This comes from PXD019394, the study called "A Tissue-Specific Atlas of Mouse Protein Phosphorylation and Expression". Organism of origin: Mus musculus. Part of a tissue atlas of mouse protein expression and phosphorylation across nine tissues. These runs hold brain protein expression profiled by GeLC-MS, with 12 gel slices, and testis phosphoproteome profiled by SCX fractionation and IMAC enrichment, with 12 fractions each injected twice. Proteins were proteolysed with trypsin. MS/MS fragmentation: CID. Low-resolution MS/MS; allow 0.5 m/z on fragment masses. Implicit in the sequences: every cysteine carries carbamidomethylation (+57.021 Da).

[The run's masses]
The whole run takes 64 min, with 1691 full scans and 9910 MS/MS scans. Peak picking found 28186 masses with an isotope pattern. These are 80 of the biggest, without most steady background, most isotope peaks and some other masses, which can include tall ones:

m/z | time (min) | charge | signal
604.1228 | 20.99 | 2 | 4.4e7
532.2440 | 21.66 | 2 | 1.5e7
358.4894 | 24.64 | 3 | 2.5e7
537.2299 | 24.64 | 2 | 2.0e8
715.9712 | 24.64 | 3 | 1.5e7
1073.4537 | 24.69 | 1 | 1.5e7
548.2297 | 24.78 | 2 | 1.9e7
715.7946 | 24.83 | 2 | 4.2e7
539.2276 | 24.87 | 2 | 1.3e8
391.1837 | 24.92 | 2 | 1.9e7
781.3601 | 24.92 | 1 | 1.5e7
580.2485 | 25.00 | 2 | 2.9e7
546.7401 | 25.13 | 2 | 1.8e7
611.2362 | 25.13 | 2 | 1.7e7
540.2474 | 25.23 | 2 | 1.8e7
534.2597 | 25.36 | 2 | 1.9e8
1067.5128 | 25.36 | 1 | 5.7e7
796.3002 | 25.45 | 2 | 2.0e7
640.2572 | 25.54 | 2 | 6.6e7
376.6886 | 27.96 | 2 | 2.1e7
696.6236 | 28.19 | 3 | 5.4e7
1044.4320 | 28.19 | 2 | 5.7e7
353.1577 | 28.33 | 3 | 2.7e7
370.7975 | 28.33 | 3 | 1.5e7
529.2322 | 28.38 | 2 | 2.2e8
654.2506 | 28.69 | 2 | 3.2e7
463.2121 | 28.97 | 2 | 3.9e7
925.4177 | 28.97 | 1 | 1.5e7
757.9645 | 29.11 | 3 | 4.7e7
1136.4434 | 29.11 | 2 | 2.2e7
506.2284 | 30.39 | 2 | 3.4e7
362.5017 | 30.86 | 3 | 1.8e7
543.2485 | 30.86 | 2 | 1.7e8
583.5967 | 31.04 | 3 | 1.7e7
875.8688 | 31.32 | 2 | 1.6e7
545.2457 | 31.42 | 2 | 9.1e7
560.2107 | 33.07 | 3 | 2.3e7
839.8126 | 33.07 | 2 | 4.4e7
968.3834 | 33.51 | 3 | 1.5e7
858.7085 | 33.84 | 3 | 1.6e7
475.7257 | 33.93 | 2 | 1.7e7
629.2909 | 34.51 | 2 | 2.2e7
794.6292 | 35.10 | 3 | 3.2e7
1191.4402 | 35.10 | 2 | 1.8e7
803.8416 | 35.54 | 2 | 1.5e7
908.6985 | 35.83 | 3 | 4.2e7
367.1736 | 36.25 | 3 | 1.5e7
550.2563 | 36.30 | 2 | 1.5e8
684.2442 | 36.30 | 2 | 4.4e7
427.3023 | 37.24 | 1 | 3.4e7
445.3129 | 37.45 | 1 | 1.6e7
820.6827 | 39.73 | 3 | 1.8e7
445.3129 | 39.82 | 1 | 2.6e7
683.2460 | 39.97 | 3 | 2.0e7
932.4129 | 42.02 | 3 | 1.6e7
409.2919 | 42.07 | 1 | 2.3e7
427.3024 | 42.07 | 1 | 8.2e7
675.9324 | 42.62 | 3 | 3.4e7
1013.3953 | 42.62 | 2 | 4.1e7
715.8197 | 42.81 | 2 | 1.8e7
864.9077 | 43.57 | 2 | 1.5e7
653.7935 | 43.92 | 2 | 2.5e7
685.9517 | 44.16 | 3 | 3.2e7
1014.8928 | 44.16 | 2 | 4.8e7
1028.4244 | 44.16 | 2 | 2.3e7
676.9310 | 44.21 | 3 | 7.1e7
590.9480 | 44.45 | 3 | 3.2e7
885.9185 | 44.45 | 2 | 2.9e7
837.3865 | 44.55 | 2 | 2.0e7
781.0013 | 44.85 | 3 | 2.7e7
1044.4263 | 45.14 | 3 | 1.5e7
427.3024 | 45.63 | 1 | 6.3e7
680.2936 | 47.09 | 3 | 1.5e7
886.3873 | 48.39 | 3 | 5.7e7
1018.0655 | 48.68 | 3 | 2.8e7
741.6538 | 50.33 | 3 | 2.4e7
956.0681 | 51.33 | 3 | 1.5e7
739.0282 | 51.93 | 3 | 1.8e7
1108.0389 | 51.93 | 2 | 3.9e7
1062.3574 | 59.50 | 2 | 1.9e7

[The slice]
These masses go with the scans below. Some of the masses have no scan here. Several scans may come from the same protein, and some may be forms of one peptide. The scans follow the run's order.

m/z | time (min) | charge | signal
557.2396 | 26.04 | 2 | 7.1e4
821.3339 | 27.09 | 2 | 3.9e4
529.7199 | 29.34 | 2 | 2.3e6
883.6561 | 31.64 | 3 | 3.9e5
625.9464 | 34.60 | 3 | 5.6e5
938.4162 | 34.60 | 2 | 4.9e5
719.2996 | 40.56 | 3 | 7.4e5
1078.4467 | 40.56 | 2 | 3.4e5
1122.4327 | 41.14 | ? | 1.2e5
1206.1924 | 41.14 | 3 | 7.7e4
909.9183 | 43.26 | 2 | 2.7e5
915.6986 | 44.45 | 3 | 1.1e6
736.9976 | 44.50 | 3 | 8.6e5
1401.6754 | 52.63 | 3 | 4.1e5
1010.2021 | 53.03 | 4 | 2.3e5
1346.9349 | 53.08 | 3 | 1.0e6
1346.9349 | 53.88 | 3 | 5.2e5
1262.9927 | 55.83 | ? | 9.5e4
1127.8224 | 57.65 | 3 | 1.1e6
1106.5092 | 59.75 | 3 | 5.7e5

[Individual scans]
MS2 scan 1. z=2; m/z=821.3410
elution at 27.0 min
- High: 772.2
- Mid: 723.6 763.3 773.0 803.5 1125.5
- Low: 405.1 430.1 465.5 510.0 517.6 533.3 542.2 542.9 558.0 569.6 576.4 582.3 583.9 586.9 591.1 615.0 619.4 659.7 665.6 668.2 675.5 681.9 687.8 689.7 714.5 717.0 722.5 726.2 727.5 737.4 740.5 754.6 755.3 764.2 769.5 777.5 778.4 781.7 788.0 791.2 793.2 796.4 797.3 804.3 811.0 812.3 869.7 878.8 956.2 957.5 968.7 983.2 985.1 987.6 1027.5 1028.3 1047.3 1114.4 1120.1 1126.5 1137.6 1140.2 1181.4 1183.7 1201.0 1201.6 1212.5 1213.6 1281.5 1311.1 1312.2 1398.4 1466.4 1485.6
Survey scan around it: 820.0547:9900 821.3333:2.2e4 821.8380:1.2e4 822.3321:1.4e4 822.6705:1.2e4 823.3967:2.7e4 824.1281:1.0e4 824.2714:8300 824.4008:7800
Possible identities:
* APSSSSPGS(ph)PMASSPSK | secure, 98%
Annotated peaks: {"772.2": "precursor-H3PO4(2+)", "1125.5": "y_11", "812.3": "precursor-H2O(2+)", "1201.6": "y_13-H3PO4", "1114.4": "y_12-H3PO4", "1027.5": "y_11-H3PO4"}

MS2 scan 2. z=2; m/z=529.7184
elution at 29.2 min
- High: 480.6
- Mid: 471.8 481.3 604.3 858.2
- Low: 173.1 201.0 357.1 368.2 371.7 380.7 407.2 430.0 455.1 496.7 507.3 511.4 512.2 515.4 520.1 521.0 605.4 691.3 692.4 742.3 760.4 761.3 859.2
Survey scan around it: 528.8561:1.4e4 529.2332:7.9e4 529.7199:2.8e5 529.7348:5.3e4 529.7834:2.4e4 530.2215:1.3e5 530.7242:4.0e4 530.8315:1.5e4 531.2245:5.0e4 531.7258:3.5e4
Possible identities:
* SIS(ph)SPSMNR | secure, 98%
Annotated peaks: {"480.6": "precursor-H3PO4(2+)", "858.2": "y_7", "604.3": "y_5", "760.4": "y_7-H3PO4", "859.2": "y_7 M+1", "357.1": "b_4-H3PO4", "691.3": "y_6", "380.7": "y_7-H3PO4(2+)", "201.0": "b_2", "173.1": "a_2", "605.4": "y_5 M+1", "430.0": "y_7(2+)", "742.3": "a_7", "692.4": "y_6 M+1", "455.1": "b_4", "761.3": "y_7-H3PO4 M+1"}

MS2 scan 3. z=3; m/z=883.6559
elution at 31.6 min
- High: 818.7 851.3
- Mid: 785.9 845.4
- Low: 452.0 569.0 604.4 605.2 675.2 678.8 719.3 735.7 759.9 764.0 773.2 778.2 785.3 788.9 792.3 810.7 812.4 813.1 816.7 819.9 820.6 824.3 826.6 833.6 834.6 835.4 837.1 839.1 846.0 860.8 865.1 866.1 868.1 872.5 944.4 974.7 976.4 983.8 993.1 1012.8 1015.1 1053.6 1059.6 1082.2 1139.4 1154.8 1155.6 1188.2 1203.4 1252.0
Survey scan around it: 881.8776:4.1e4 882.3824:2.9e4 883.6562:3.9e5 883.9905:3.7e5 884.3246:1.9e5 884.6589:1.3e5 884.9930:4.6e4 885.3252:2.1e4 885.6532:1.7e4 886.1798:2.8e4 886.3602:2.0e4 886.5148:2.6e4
Possible identities:
* S(ph)NESS(ph)PNHS(ph)LHNEAADDSQLEK | uncertain, 45%
* SNES(ph)S(ph)PNHS(ph)LHNEAADDSQLEK | outside chance, 30%
* S(ph)NES(ph)SPNHS(ph)LHNEAADDSQLEK | outside chance, 15%
Too few site-determining ions to place the modification firmly.
Annotated peaks, taking the likeliest candidate: {"851.3": "precursor-H3PO4(3+)", "818.7": "y_14(2+)", "785.9": "b_20-H2O(3+)", "834.6": "y_7", "1252.0": "b_21(2+)", "824.3": "b_14-H3PO4(2+)", "993.1": "y_17(2+)", "778.2": "b_7-H3PO4", "1203.4": "b_21-H3PO4(2+)", "719.3": "y_6", "835.4": "y_7 M+1"}

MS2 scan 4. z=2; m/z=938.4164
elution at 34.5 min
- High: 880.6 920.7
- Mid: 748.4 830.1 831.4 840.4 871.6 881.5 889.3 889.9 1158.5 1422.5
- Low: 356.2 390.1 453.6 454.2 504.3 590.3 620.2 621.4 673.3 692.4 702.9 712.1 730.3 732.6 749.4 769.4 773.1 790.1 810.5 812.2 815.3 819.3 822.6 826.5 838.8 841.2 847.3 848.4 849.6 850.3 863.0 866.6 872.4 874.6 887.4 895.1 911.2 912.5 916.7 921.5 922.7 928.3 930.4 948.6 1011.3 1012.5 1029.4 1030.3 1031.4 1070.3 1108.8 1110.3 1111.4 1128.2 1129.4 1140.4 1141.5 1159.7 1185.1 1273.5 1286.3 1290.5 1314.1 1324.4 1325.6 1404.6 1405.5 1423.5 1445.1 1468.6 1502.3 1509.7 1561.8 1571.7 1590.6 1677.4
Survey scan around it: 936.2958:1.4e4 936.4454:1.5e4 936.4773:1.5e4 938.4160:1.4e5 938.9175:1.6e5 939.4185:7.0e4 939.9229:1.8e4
Possible identities:
* KASS(ph)PS(ph)PLTVGTAESQR | probable, 85%
* KAS(ph)SPS(ph)PLTVGTAESQR | outside chance, 15%
Too few site-determining ions to place the modification firmly.
Annotated peaks, taking the likeliest candidate: {"889.3": "precursor-H3PO4(2+)", "1422.5": "y_13", "748.4": "y_7", "1158.5": "y_11", "1423.5": "y_13 M+1", "620.2": "b_6-H3PO4", "847.3": "y_8", "1404.6": "y_13-H2O", "356.2": "b_4-H3PO4", "1324.4": "y_13-H3PO4", "1110.3": "b_10-H2O", "1159.7": "y_11 M+1", "749.4": "y_7 M+1", "1128.2": "b_10", "1140.4": "y_11-H2O", "848.4": "y_8 M+1", "838.8": "y_15(2+)", "911.2": "b_8-NH3", "1029.4": "b_9", "590.3": "y_5", "1011.3": "b_9-H2O", "390.1": "y_3", "948.6": "y_9", "1129.4": "b_10 M+1", "928.3": "b_8", "730.3": "y_7-H2O", "1468.6": "b_14-H2O", "621.4": "b_6-H3PO4 M+1"}

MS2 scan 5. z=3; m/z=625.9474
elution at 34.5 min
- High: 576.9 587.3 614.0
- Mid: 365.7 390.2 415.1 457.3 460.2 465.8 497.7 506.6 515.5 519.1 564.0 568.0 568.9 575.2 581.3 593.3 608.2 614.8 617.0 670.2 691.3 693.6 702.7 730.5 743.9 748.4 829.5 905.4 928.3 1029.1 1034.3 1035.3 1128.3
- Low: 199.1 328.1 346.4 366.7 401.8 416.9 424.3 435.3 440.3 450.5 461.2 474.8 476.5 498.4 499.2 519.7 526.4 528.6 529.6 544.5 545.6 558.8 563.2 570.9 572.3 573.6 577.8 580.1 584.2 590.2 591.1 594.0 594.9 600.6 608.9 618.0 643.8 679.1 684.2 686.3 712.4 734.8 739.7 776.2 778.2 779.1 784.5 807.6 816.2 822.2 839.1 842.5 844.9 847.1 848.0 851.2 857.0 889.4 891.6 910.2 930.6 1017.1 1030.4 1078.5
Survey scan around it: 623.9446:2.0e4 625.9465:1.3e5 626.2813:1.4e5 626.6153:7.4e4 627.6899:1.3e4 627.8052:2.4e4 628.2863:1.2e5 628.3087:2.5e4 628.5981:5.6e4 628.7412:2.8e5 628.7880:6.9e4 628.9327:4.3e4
Same neutral mass as scan 4, in a different charge state and at about the same time. Recurring here: that scan's b_8, b_10, y_3, y_5 and y_7.
Possible identities:
* KASS(ph)PS(ph)PLTVGTAESQR | favoured, 70%
* KAS(ph)SPS(ph)PLTVGTAESQR | outside chance, 20%
* KAS(ph)S(ph)PSPLTVGTAESQR | outside chance, 10%
Too few site-determining ions to place the modification firmly.
Annotated peaks, taking the likeliest candidate: {"748.4": "y_7", "519.1": "y_4", "743.9": "b_14(2+)", "1128.3": "b_10", "691.3": "y_6", "670.2": "b_13-H2O(2+)", "928.3": "b_8", "390.2": "y_3", "590.2": "y_5", "734.8": "b_14-H2O(2+)", "679.1": "b_13(2+)", "474.8": "y_9(2+)", "544.5": "b_11-H3PO4(2+)", "591.1": "y_5 M+1", "1030.4": "b_10-H3PO4", "424.3": "y_8(2+)", "643.8": "b_12(2+)"}

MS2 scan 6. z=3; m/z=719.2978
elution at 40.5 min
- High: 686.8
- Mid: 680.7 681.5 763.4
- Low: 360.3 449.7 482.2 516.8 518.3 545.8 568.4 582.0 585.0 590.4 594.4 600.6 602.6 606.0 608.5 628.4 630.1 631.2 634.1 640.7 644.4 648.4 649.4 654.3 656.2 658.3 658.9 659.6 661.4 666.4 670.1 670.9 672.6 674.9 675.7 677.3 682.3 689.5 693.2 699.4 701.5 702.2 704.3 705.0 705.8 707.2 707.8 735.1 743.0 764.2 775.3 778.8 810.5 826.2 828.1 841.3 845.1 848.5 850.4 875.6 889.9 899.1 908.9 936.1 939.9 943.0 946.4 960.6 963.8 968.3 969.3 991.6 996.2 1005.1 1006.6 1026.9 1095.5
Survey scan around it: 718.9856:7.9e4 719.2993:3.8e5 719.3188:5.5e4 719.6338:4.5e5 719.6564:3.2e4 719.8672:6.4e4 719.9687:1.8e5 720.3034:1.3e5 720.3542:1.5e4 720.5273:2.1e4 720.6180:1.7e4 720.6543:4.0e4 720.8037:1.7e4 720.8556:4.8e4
Possible identities:
* HGS(ph)PTAPIGAGS(ph)PEFTEQGR | favoured, 80%
* HGSPT(ph)APIGAGS(ph)PEFTEQGR | outside chance, 15%
Too few site-determining ions to place the modification firmly.
Annotated peaks, taking the likeliest candidate: {"686.8": "precursor-H3PO4(3+)", "763.4": "y_14(2+)", "658.3": "y_12(2+)", "841.3": "b_8", "631.2": "b_6", "516.8": "y_9-H3PO4(2+)", "969.3": "b_10"}

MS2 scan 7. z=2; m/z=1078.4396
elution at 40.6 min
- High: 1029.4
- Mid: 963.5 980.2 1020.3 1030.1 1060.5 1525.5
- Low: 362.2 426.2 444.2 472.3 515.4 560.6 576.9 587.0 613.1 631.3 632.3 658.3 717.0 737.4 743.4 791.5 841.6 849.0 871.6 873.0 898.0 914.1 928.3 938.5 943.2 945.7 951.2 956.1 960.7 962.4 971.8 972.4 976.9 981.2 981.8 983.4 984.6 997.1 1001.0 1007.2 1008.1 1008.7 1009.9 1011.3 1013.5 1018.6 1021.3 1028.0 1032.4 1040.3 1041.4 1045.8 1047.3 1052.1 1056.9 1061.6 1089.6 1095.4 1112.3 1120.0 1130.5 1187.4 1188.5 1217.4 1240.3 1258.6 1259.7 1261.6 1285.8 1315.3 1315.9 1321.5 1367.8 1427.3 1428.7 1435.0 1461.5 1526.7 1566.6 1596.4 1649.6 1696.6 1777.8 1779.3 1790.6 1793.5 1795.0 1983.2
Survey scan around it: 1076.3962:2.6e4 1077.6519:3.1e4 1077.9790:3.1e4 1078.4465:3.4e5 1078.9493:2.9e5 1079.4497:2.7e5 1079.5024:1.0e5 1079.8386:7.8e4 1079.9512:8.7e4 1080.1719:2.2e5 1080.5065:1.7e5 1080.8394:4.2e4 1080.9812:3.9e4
Possible identities:
* HGS(ph)PTAPIGAGS(ph)PEFTEQGR | secure, 98%
Annotated peaks: {"1029.4": "precursor-H3PO4(2+)", "963.5": "y_8", "1525.5": "y_14", "631.3": "b_6", "1596.4": "y_15", "737.4": "y_6", "1095.4": "b_12-H3PO4", "1217.4": "y_12-H3PO4", "1795.0": "y_17", "1187.4": "y_10", "613.1": "b_6-H2O", "1777.8": "y_17-NH3", "1649.6": "b_16-H2O", "362.2": "b_3", "1130.5": "y_9", "1258.6": "y_11", "1428.7": "y_13", "871.6": "b_10-H3PO4", "743.4": "b_8-H3PO4", "1188.5": "y_10 M+1", "1321.5": "b_14-H3PO4", "1089.6": "y_10-H3PO4", "632.3": "b_6 M+1", "1032.4": "y_9-H3PO4", "1259.7": "y_11 M+1"}

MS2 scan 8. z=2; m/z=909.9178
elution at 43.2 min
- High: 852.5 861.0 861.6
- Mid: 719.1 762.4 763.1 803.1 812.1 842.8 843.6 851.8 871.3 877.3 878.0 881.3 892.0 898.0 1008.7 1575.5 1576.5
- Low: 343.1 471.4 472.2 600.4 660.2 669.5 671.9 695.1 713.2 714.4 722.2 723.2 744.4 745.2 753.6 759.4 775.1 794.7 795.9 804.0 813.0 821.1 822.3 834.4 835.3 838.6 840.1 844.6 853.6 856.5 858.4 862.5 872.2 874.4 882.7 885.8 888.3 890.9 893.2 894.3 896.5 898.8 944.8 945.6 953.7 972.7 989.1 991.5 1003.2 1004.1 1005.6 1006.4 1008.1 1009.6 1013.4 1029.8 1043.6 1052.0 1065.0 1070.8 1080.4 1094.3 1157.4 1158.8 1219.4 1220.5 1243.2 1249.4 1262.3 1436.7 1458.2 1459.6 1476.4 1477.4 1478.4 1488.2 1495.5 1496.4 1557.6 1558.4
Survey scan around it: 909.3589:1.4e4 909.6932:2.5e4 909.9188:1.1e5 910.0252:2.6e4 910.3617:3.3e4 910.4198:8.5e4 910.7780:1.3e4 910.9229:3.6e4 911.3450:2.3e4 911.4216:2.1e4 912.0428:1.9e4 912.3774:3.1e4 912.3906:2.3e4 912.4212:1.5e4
Possible identities:
* T(ph)NSSSSS(ph)PVVLKEVPK | favoured, 70%
* T(ph)NSSSS(ph)SPVVLKEVPK | outside chance, 10%
* T(ph)NSSS(ph)SSPVVLKEVPK | outside chance, 5%
* TNS(ph)SSSS(ph)PVVLKEVPK | outside chance, 5%
Too few site-determining ions to place the modification firmly.
Annotated peaks, taking the likeliest candidate: {"861.0": "precursor-H3PO4(2+)", "812.1": "y_7", "1575.5": "b_14", "1008.7": "y_9", "762.4": "y_14(2+)", "1576.5": "b_14 M+1", "719.1": "y_13(2+)", "713.2": "y_6", "1008.1": "b_10-H3PO4", "1557.6": "b_14-H2O", "1009.6": "y_9 M+1", "1436.7": "y_13", "813.0": "y_7 M+1", "600.4": "y_5", "1477.4": "b_14-H3PO4", "1476.4": "b_13", "343.1": "y_3", "1478.4": "b_14-H3PO4 M+1", "989.1": "b_9-H2O", "1219.4": "b_11", "1249.4": "b_12-H3PO4", "1157.4": "y_10-H2O", "472.2": "y_4", "991.5": "y_9-NH3", "1220.5": "b_11 M+1"}

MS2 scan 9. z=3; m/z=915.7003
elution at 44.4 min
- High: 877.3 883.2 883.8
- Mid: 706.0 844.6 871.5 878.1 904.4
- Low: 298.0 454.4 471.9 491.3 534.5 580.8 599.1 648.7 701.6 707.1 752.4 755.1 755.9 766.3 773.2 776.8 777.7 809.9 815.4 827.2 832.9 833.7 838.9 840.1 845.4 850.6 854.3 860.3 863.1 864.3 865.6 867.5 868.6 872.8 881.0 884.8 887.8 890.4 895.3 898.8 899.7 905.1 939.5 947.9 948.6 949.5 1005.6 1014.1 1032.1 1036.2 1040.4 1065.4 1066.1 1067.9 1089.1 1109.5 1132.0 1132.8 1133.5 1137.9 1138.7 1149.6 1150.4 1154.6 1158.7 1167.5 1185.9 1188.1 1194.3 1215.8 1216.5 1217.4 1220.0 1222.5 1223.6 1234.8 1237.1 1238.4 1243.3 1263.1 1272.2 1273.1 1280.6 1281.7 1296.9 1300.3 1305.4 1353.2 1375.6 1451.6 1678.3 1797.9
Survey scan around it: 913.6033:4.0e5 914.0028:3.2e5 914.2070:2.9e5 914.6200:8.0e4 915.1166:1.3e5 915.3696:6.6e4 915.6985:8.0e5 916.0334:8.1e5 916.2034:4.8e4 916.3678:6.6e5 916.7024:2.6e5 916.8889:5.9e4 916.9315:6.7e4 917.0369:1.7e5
Possible identities:
* GQES(ph)SS(ph)DQEQVDVESIDFSKENK | uncertain, 60%
* GQESS(ph)S(ph)DQEQVDVESIDFSKENK | outside chance, 25%
* GQES(ph)S(ph)SDQEQVDVESIDFSKENK | outside chance, 10%
Too few site-determining ions to place the modification firmly.
Annotated peaks, taking the likeliest candidate: {"883.2": "precursor-H3PO4(3+)", "706.0": "y_12(2+)", "854.3": "y_21(3+)", "1089.1": "y_18(2+)", "1005.6": "y_17(2+)", "1280.6": "y_21(2+)", "752.4": "y_6", "947.9": "y_16(2+)", "1194.3": "b_21-H3PO4(2+)", "766.3": "b_13-H2O(2+)", "867.5": "y_7", "1451.6": "b_13-H3PO4", "1300.3": "b_22(2+)", "868.6": "y_7 M+1"}

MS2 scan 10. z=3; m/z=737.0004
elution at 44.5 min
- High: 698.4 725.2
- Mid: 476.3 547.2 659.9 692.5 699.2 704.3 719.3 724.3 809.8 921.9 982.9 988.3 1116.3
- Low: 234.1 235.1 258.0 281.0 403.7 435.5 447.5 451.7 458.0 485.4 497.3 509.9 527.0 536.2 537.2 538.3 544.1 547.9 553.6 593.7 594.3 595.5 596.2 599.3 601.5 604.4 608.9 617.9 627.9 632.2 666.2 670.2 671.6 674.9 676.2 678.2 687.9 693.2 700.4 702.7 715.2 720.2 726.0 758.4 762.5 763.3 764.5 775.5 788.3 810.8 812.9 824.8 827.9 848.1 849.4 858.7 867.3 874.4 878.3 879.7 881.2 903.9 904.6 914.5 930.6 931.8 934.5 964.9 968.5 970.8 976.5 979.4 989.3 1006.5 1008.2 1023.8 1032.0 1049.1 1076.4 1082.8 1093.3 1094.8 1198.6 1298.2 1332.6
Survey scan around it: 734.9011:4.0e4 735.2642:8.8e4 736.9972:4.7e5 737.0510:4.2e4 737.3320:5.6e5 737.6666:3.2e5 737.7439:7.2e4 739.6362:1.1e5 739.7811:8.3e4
Possible identities:
* RTPSLS(ph)S(ph)LNSQDSSIEISK | uncertain, 40%
* RTPS(ph)LSS(ph)LNSQDSSIEISK | outside chance, 15%
* RTPS(ph)LS(ph)SLNSQDSSIEISK | outside chance, 10%
* RT(ph)PSLSS(ph)LNSQDSSIEISK | outside chance, 10%
Too few site-determining ions to place the modification firmly.
Annotated peaks, taking the likeliest candidate: {"704.3": "precursor-H3PO4(3+)", "724.3": "b_12(2+)", "988.3": "b_17(2+)", "982.9": "b_18-H3PO4(2+)", "547.2": "y_10(2+)", "1116.3": "b_9", "476.3": "y_4", "666.2": "b_11(2+)", "979.4": "b_17-H2O(2+)", "858.7": "b_15-H2O(2+) or b_15-NH3(2+)", "976.5": "y_17(2+)", "763.3": "y_7", "1032.0": "b_18(2+)", "867.3": "b_15(2+)", "1093.3": "y_10", "764.5": "y_7 M+1", "1006.5": "y_9", "509.9": "b_9-H3PO4(2+)", "674.9": "b_12-H3PO4(2+)", "234.1": "y_2", "604.4": "y_11(2+)", "827.9": "y_14(2+)", "258.0": "b_2", "878.3": "y_8"}

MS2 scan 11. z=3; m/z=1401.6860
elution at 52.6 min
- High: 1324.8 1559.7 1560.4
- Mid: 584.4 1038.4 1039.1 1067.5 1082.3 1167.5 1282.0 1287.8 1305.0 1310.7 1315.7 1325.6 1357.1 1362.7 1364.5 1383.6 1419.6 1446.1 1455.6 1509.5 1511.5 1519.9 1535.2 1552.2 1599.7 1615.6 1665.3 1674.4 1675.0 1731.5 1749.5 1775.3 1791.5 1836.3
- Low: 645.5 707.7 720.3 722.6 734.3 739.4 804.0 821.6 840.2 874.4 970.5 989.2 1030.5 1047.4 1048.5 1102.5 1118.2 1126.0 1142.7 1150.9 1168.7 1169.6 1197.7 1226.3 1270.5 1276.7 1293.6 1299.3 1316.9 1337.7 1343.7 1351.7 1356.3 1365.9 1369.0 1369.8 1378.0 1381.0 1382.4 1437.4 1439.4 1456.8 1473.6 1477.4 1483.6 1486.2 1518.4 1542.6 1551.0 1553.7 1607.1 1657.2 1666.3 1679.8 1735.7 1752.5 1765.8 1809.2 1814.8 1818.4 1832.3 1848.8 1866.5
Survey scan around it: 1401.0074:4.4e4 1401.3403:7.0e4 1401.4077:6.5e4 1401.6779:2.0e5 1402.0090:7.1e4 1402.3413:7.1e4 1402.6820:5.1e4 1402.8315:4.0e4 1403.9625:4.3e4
Possible identities:
* FMFVYLVFLFGFSTAVVTLIEDGKNNS(ph)LPVES(ph)PPHK | uncertain, 50%
Annotated peaks: {"1560.4": "b_27(2+)", "1362.7": "b_24(2+)", "1067.5": "y_18(2+)", "1364.5": "y_11", "1749.5": "y_31-H2O(2+)", "1167.5": "y_20(2+)", "804.0": "y_13(2+)", "1337.7": "y_24-H2O(2+)", "1477.4": "b_26(2+)", "1142.7": "b_9-H2O", "1299.3": "b_23(2+)", "970.5": "y_8", "1118.2": "y_19(2+)"}

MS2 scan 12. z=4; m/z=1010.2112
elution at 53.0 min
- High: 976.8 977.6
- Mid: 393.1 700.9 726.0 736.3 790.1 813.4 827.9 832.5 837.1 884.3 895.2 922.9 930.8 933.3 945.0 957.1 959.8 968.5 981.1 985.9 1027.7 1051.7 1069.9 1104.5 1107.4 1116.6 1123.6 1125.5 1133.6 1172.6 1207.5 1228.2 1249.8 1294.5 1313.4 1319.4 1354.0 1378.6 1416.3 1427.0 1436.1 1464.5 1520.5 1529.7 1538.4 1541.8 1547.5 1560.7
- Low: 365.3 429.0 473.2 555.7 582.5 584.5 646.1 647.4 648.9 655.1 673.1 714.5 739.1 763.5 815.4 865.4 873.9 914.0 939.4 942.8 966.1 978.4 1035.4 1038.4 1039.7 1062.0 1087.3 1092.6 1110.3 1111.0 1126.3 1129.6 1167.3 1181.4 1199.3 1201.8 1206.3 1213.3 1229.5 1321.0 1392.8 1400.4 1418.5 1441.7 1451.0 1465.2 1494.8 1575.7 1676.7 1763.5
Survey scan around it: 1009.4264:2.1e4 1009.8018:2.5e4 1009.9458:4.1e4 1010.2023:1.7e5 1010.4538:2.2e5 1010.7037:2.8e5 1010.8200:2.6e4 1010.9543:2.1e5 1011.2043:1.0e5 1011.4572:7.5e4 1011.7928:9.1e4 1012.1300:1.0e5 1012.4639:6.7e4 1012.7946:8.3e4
Possible identities:
* HSSFADTGAAPSALSPES(ph)PVLATSPEPWGPSLSAS(ph)PESR | uncertain, 55%
* HSSFADTGAAPSALSPES(ph)PVLATSPEPWGPSLSASPES(ph)R | outside chance, 30%
Too few site-determining ions to place the modification firmly.
Annotated peaks, taking the likeliest candidate: {"985.9": "precursor-H3PO4(4+)", "1427.0": "b_28-H2O(2+)", "1464.5": "b_30-H3PO4(2+) or b_29(2+)", "1313.4": "b_14", "1319.4": "y_24(2+)", "813.4": "y_7", "726.0": "y_13(2+) or y_6", "968.5": "y_18(2+)", "1547.5": "y_29(2+)", "1538.4": "y_29-H2O(2+)", "700.9": "b_15(2+)", "1294.5": "b_26(2+) or b_27-H3PO4(2+)", "1172.6": "b_24-H2O(2+) or a_13", "1436.1": "b_28(2+)", "1181.4": "b_25-H3PO4(2+) or b_24(2+)", "1676.7": "y_15", "1400.4": "b_15", "555.7": "y_10(2+)", "473.2": "b_10(2+)", "655.1": "y_5", "1110.3": "y_10", "584.5": "y_11(2+)", "1167.3": "y_11", "1038.4": "b_22-H3PO4(2+)"}

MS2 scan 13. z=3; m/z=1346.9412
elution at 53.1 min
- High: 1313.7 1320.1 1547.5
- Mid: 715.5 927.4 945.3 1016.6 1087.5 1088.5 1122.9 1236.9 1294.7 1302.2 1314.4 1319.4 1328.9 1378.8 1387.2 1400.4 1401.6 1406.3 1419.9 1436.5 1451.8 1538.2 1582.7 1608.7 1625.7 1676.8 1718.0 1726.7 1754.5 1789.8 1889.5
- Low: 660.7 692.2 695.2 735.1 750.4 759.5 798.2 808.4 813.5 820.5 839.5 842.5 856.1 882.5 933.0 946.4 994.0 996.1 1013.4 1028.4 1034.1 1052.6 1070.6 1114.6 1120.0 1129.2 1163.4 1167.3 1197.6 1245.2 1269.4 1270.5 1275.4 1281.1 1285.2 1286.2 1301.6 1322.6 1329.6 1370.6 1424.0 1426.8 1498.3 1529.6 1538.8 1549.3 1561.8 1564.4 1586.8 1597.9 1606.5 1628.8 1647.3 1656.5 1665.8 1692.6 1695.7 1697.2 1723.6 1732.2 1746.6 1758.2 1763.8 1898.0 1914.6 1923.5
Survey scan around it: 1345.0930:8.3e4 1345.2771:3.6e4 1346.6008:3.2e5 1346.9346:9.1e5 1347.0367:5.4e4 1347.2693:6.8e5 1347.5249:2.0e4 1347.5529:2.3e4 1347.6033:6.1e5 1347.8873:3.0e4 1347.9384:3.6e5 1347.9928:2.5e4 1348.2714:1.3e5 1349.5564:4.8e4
Possible identities:
* HSSFADTGAAPSALSPES(ph)PVLATSPEPWGPSLSAS(ph)PESR as its M+1 isotope | favoured, 75%
* HSSFADTGAAPSALSPES(ph)PVLATSPEPWGPSLS(ph)ASPESR as its M+1 isotope | outside chance, 10%
* HSSFADTGAAPSALSPES(ph)PVLATSPEPWGPSLSASPES(ph)R as its M+1 isotope | outside chance, 10%
Too few site-determining ions to place the modification firmly.
Annotated peaks, taking the likeliest candidate: {"1547.5": "y_29(2+)", "1313.7": "b_14", "1320.1": "y_24(2+)", "945.3": "b_10", "1582.7": "y_30(2+)", "1538.2": "y_29-H2O(2+)", "1122.9": "y_21(2+)", "1419.9": "y_26(2+)", "1400.4": "b_15", "1436.5": "b_28(2+)", "1676.8": "y_15", "1401.6": "b_15 M+1", "1726.7": "b_35-H3PO4(2+)", "1608.7": "b_17-H2O", "1387.2": "b_28-H3PO4(2+)", "927.4": "b_10-H2O", "1406.3": "y_27-H3PO4(2+)", "1294.7": "b_26(2+)", "1087.5": "b_22(2+)", "715.5": "y_7-H3PO4", "1597.9": "y_32-H3PO4(2+)", "1498.3": "y_29-H3PO4(2+)", "1167.3": "y_11", "813.5": "y_7", "1697.2": "y_33(2+)", "1370.6": "y_26-H3PO4(2+)", "1564.4": "b_32-H3PO4(2+)", "1013.4": "y_9", "1763.8": "y_16", "1665.8": "y_16-H3PO4", "1695.7": "b_18-H3PO4"}

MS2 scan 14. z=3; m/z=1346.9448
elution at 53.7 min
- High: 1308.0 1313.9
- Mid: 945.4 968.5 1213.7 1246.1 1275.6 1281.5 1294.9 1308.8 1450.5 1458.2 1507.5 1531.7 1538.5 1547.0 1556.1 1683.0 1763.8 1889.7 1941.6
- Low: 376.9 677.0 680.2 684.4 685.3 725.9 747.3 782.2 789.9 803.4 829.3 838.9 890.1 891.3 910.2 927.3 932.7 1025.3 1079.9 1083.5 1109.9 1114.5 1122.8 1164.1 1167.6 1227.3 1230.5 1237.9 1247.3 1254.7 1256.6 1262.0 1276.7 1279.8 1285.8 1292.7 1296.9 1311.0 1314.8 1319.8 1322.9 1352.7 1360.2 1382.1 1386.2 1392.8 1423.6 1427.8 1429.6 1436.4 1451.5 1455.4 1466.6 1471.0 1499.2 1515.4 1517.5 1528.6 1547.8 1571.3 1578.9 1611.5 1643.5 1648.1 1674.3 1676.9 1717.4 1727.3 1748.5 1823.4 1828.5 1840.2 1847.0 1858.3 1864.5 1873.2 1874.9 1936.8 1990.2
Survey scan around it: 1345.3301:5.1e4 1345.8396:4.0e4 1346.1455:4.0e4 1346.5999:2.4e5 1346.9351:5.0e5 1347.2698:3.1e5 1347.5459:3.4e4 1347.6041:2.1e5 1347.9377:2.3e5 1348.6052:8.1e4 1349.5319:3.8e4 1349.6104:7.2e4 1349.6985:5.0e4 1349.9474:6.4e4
Possible identities:
* HSSFADTGAAPSALSPES(ph)PVLATSPEPWGPSLSAS(ph)PESR as its M+1 isotope | outside chance, 25%
* HSSFADTGAAPSALS(ph)PESPVLATSPEPWGPSLSAS(ph)PESR as its M+1 isotope | outside chance, 25%
* HSSFADTGAAPS(ph)ALSPESPVLATSPEPWGPSLSAS(ph)PESR as its M+1 isotope | outside chance, 5%
* HSSFADTGAAPSALSPES(ph)PVLATSPEPWGPSLS(ph)ASPESR as its M+1 isotope | outside chance, 5%
Too few site-determining ions to place the modification firmly.
Annotated peaks, taking the likeliest candidate: {"1313.9": "precursor-H3PO4(3+)", "945.4": "b_10", "1547.0": "y_29(2+)", "1450.5": "y_13", "1246.1": "b_26-H3PO4(2+)", "1294.9": "b_26(2+)", "1538.5": "y_29-H2O(2+) or y_29-NH3(2+)", "968.5": "y_18(2+)", "1763.8": "y_16", "1451.5": "y_13 M+1", "1319.8": "y_24(2+)", "1643.5": "b_34-H3PO4(2+)", "1167.6": "y_11", "1352.7": "y_13-H3PO4", "803.4": "b_8", "1676.9": "y_15", "1578.9": "y_15-H3PO4", "789.9": "y_15-H3PO4(2+)", "1455.4": "y_27(2+)", "1840.2": "b_37-H3PO4(2+)"}

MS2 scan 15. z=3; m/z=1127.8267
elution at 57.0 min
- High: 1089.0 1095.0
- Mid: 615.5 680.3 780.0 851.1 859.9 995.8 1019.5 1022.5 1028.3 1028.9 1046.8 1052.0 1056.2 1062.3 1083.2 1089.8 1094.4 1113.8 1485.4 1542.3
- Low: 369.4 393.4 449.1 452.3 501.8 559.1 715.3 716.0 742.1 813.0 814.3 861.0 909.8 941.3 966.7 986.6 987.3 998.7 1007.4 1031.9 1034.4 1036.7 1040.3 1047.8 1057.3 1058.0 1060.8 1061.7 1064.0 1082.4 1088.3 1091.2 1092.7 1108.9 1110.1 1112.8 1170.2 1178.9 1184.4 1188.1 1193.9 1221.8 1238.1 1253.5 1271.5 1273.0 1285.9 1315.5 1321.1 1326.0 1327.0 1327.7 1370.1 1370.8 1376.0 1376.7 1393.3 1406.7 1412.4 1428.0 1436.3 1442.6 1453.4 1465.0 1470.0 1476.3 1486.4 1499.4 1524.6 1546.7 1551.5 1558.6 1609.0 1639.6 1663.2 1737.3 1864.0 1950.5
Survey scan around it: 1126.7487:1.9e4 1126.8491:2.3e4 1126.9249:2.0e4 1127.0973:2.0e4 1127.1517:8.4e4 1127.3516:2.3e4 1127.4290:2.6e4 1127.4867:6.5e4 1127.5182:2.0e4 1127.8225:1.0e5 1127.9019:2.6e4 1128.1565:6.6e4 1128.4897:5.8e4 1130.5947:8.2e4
Possible identities:
* LLALS(ph)NESDS(ph)EENVCEAELDTDLFPRPR as its M+2 isotope | uncertain, 40%
* LLALSNES(ph)DS(ph)EENVCEAELDTDLFPRPR as its M+2 isotope | outside chance, 25%
* LLALS(ph)NES(ph)DSEENVCEAELDTDLFPRPR as its M+2 isotope | outside chance, 10%
* LLALS(ph)NESDS(ph)EEN(deam)VCEAELDTDLFPRPR as its M+1 isotope | outside chance, 10%
Annotated peaks, taking the likeliest candidate: {"1094.4": "precursor-H3PO4(3+)", "1485.4": "y_24(2+)", "859.9": "y_14(2+)", "615.5": "y_10(2+)", "780.0": "y_13(2+)", "1052.0": "y_26(3+)", "1028.3": "y_25(3+)", "680.3": "y_11(2+)", "851.1": "y_14-H2O(2+)", "909.8": "y_15(2+)", "393.4": "b_4-H2O or y_6(2+)", "1436.3": "y_24-H3PO4(2+)"}

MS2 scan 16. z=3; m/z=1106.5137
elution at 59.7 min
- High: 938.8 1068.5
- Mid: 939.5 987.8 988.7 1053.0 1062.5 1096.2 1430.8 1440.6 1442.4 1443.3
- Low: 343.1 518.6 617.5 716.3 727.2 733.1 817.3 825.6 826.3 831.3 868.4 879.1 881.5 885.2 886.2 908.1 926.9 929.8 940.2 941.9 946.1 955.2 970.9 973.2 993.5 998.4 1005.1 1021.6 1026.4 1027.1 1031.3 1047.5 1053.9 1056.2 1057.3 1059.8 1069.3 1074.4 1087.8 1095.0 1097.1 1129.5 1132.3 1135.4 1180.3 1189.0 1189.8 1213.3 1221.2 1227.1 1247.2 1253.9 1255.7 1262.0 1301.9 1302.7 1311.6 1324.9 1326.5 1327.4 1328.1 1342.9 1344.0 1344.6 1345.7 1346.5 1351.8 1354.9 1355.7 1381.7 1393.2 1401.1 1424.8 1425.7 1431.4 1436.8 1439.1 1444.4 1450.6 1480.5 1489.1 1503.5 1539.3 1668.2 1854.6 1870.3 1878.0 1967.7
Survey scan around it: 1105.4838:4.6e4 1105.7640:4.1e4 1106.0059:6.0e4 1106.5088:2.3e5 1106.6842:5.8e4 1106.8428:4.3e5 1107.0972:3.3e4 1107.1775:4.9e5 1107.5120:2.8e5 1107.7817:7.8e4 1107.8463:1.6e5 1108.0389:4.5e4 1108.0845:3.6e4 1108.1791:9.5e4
Possible identities:
* LEVTS(ph)DSEDASEVPEWLREGEYVVVGTNK | uncertain, 40%
* LEVTSDS(ph)EDASEVPEWLREGEYVVVGTNK | uncertain, 40%
* LEVT(ph)SDSEDASEVPEWLREGEYVVVGTNK | outside chance, 20%
Too few site-determining ions to place the modification firmly.
Annotated peaks, taking the likeliest candidate: {"938.8": "y_16(2+)", "1442.4": "b_13", "987.8": "y_17(2+)", "1062.5": "b_18(2+)", "1443.3": "b_13 M+1", "1096.2": "y_19(2+)", "1345.7": "y_24-H2O(2+)", "1189.0": "y_21(2+)", "1351.8": "b_24-H3PO4(2+)", "825.6": "y_14(2+)", "1056.2": "b_9", "1344.6": "b_13-H3PO4", "1047.5": "y_10-H2O", "1854.6": "b_16", "1354.9": "y_24(2+)", "1057.3": "b_9 M+1"}

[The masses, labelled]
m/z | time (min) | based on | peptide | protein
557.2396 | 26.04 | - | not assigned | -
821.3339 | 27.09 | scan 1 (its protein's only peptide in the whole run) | APSSSSPGS(ph)PMASSPSK | Gbf1 (rests on one peptide)
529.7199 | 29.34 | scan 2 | SIS(ph)SPSMNR | Kif13b
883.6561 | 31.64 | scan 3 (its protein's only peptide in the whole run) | S(ph)NESS(ph)PNHS(ph)LHNEAADDSQLEK (site uncertain) | Kidins220 (rests on one peptide)
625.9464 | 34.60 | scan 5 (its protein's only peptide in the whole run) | KASS(ph)PS(ph)PLTVGTAESQR (site uncertain) | Dcp1a (rests on one peptide)
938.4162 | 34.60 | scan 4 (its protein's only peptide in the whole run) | KASS(ph)PS(ph)PLTVGTAESQR (site uncertain) | Dcp1a (rests on one peptide)
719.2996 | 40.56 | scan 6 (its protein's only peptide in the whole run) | HGS(ph)PTAPIGAGS(ph)PEFTEQGR (site uncertain) | Plekha7 (rests on one peptide)
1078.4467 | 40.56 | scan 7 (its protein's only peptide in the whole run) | HGS(ph)PTAPIGAGS(ph)PEFTEQGR | Plekha7 (rests on one peptide)
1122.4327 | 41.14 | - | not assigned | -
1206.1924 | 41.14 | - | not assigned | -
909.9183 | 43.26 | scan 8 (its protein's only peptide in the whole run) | T(ph)NSSSSS(ph)PVVLKEVPK (site uncertain) | Emsy (rests on one peptide)
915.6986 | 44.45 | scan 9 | GQES(ph)SS(ph)DQEQVDVESIDFSKENK (site uncertain) | Champ1
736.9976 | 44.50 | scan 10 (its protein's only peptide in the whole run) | RTPSLS(ph)S(ph)LNSQDSSIEISK (only a guess) | Kidins220, if the peptide is right (rests on one peptide)
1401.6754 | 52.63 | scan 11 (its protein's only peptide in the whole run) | FMFVYLVFLFGFSTAVVTLIEDGKNNS(ph)LPVES(ph)PPHK (uncertain) | Trpv1, if the peptide is right (rests on one peptide)
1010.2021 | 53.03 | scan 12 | HSSFADTGAAPSALSPES(ph)PVLATSPEPWGPSLSAS(ph)PESR (site uncertain) | Champ1
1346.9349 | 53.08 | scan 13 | HSSFADTGAAPSALSPES(ph)PVLATSPEPWGPSLSAS(ph)PESR as its M+1 isotope (site uncertain) | Champ1
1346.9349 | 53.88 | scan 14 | HSSFADTGAAPSALSPES(ph)PVLATSPEPWGPSLSAS(ph)PESR as its M+1 isotope (only a guess) | Champ1, if the peptide is right
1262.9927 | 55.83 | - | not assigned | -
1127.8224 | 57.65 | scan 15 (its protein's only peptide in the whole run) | LLALS(ph)NESDS(ph)EENVCEAELDTDLFPRPR as its M+2 isotope (modification uncertain) | Dcaf5 (rests on one peptide)
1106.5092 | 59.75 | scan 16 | LEVTS(ph)DSEDASEVPEWLREGEYVVVGTNK (site uncertain) | Kif13b

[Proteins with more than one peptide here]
- Scans 2 and 16: 2 peptides of Kinesin family member 13B (Kif13b, A0A286YCV9). These scans cover residues 1378-1386 and 1705-1733 of its 1847 residues.
- Scans 9, 12 and 13: 2 peptides of Chromosome alignment-maintaining phosphoprotein 1 (Champ1, Q8K327). These scans cover residues 220-258 and 638-660 of its 802 residues. Scan 14 may belong here too.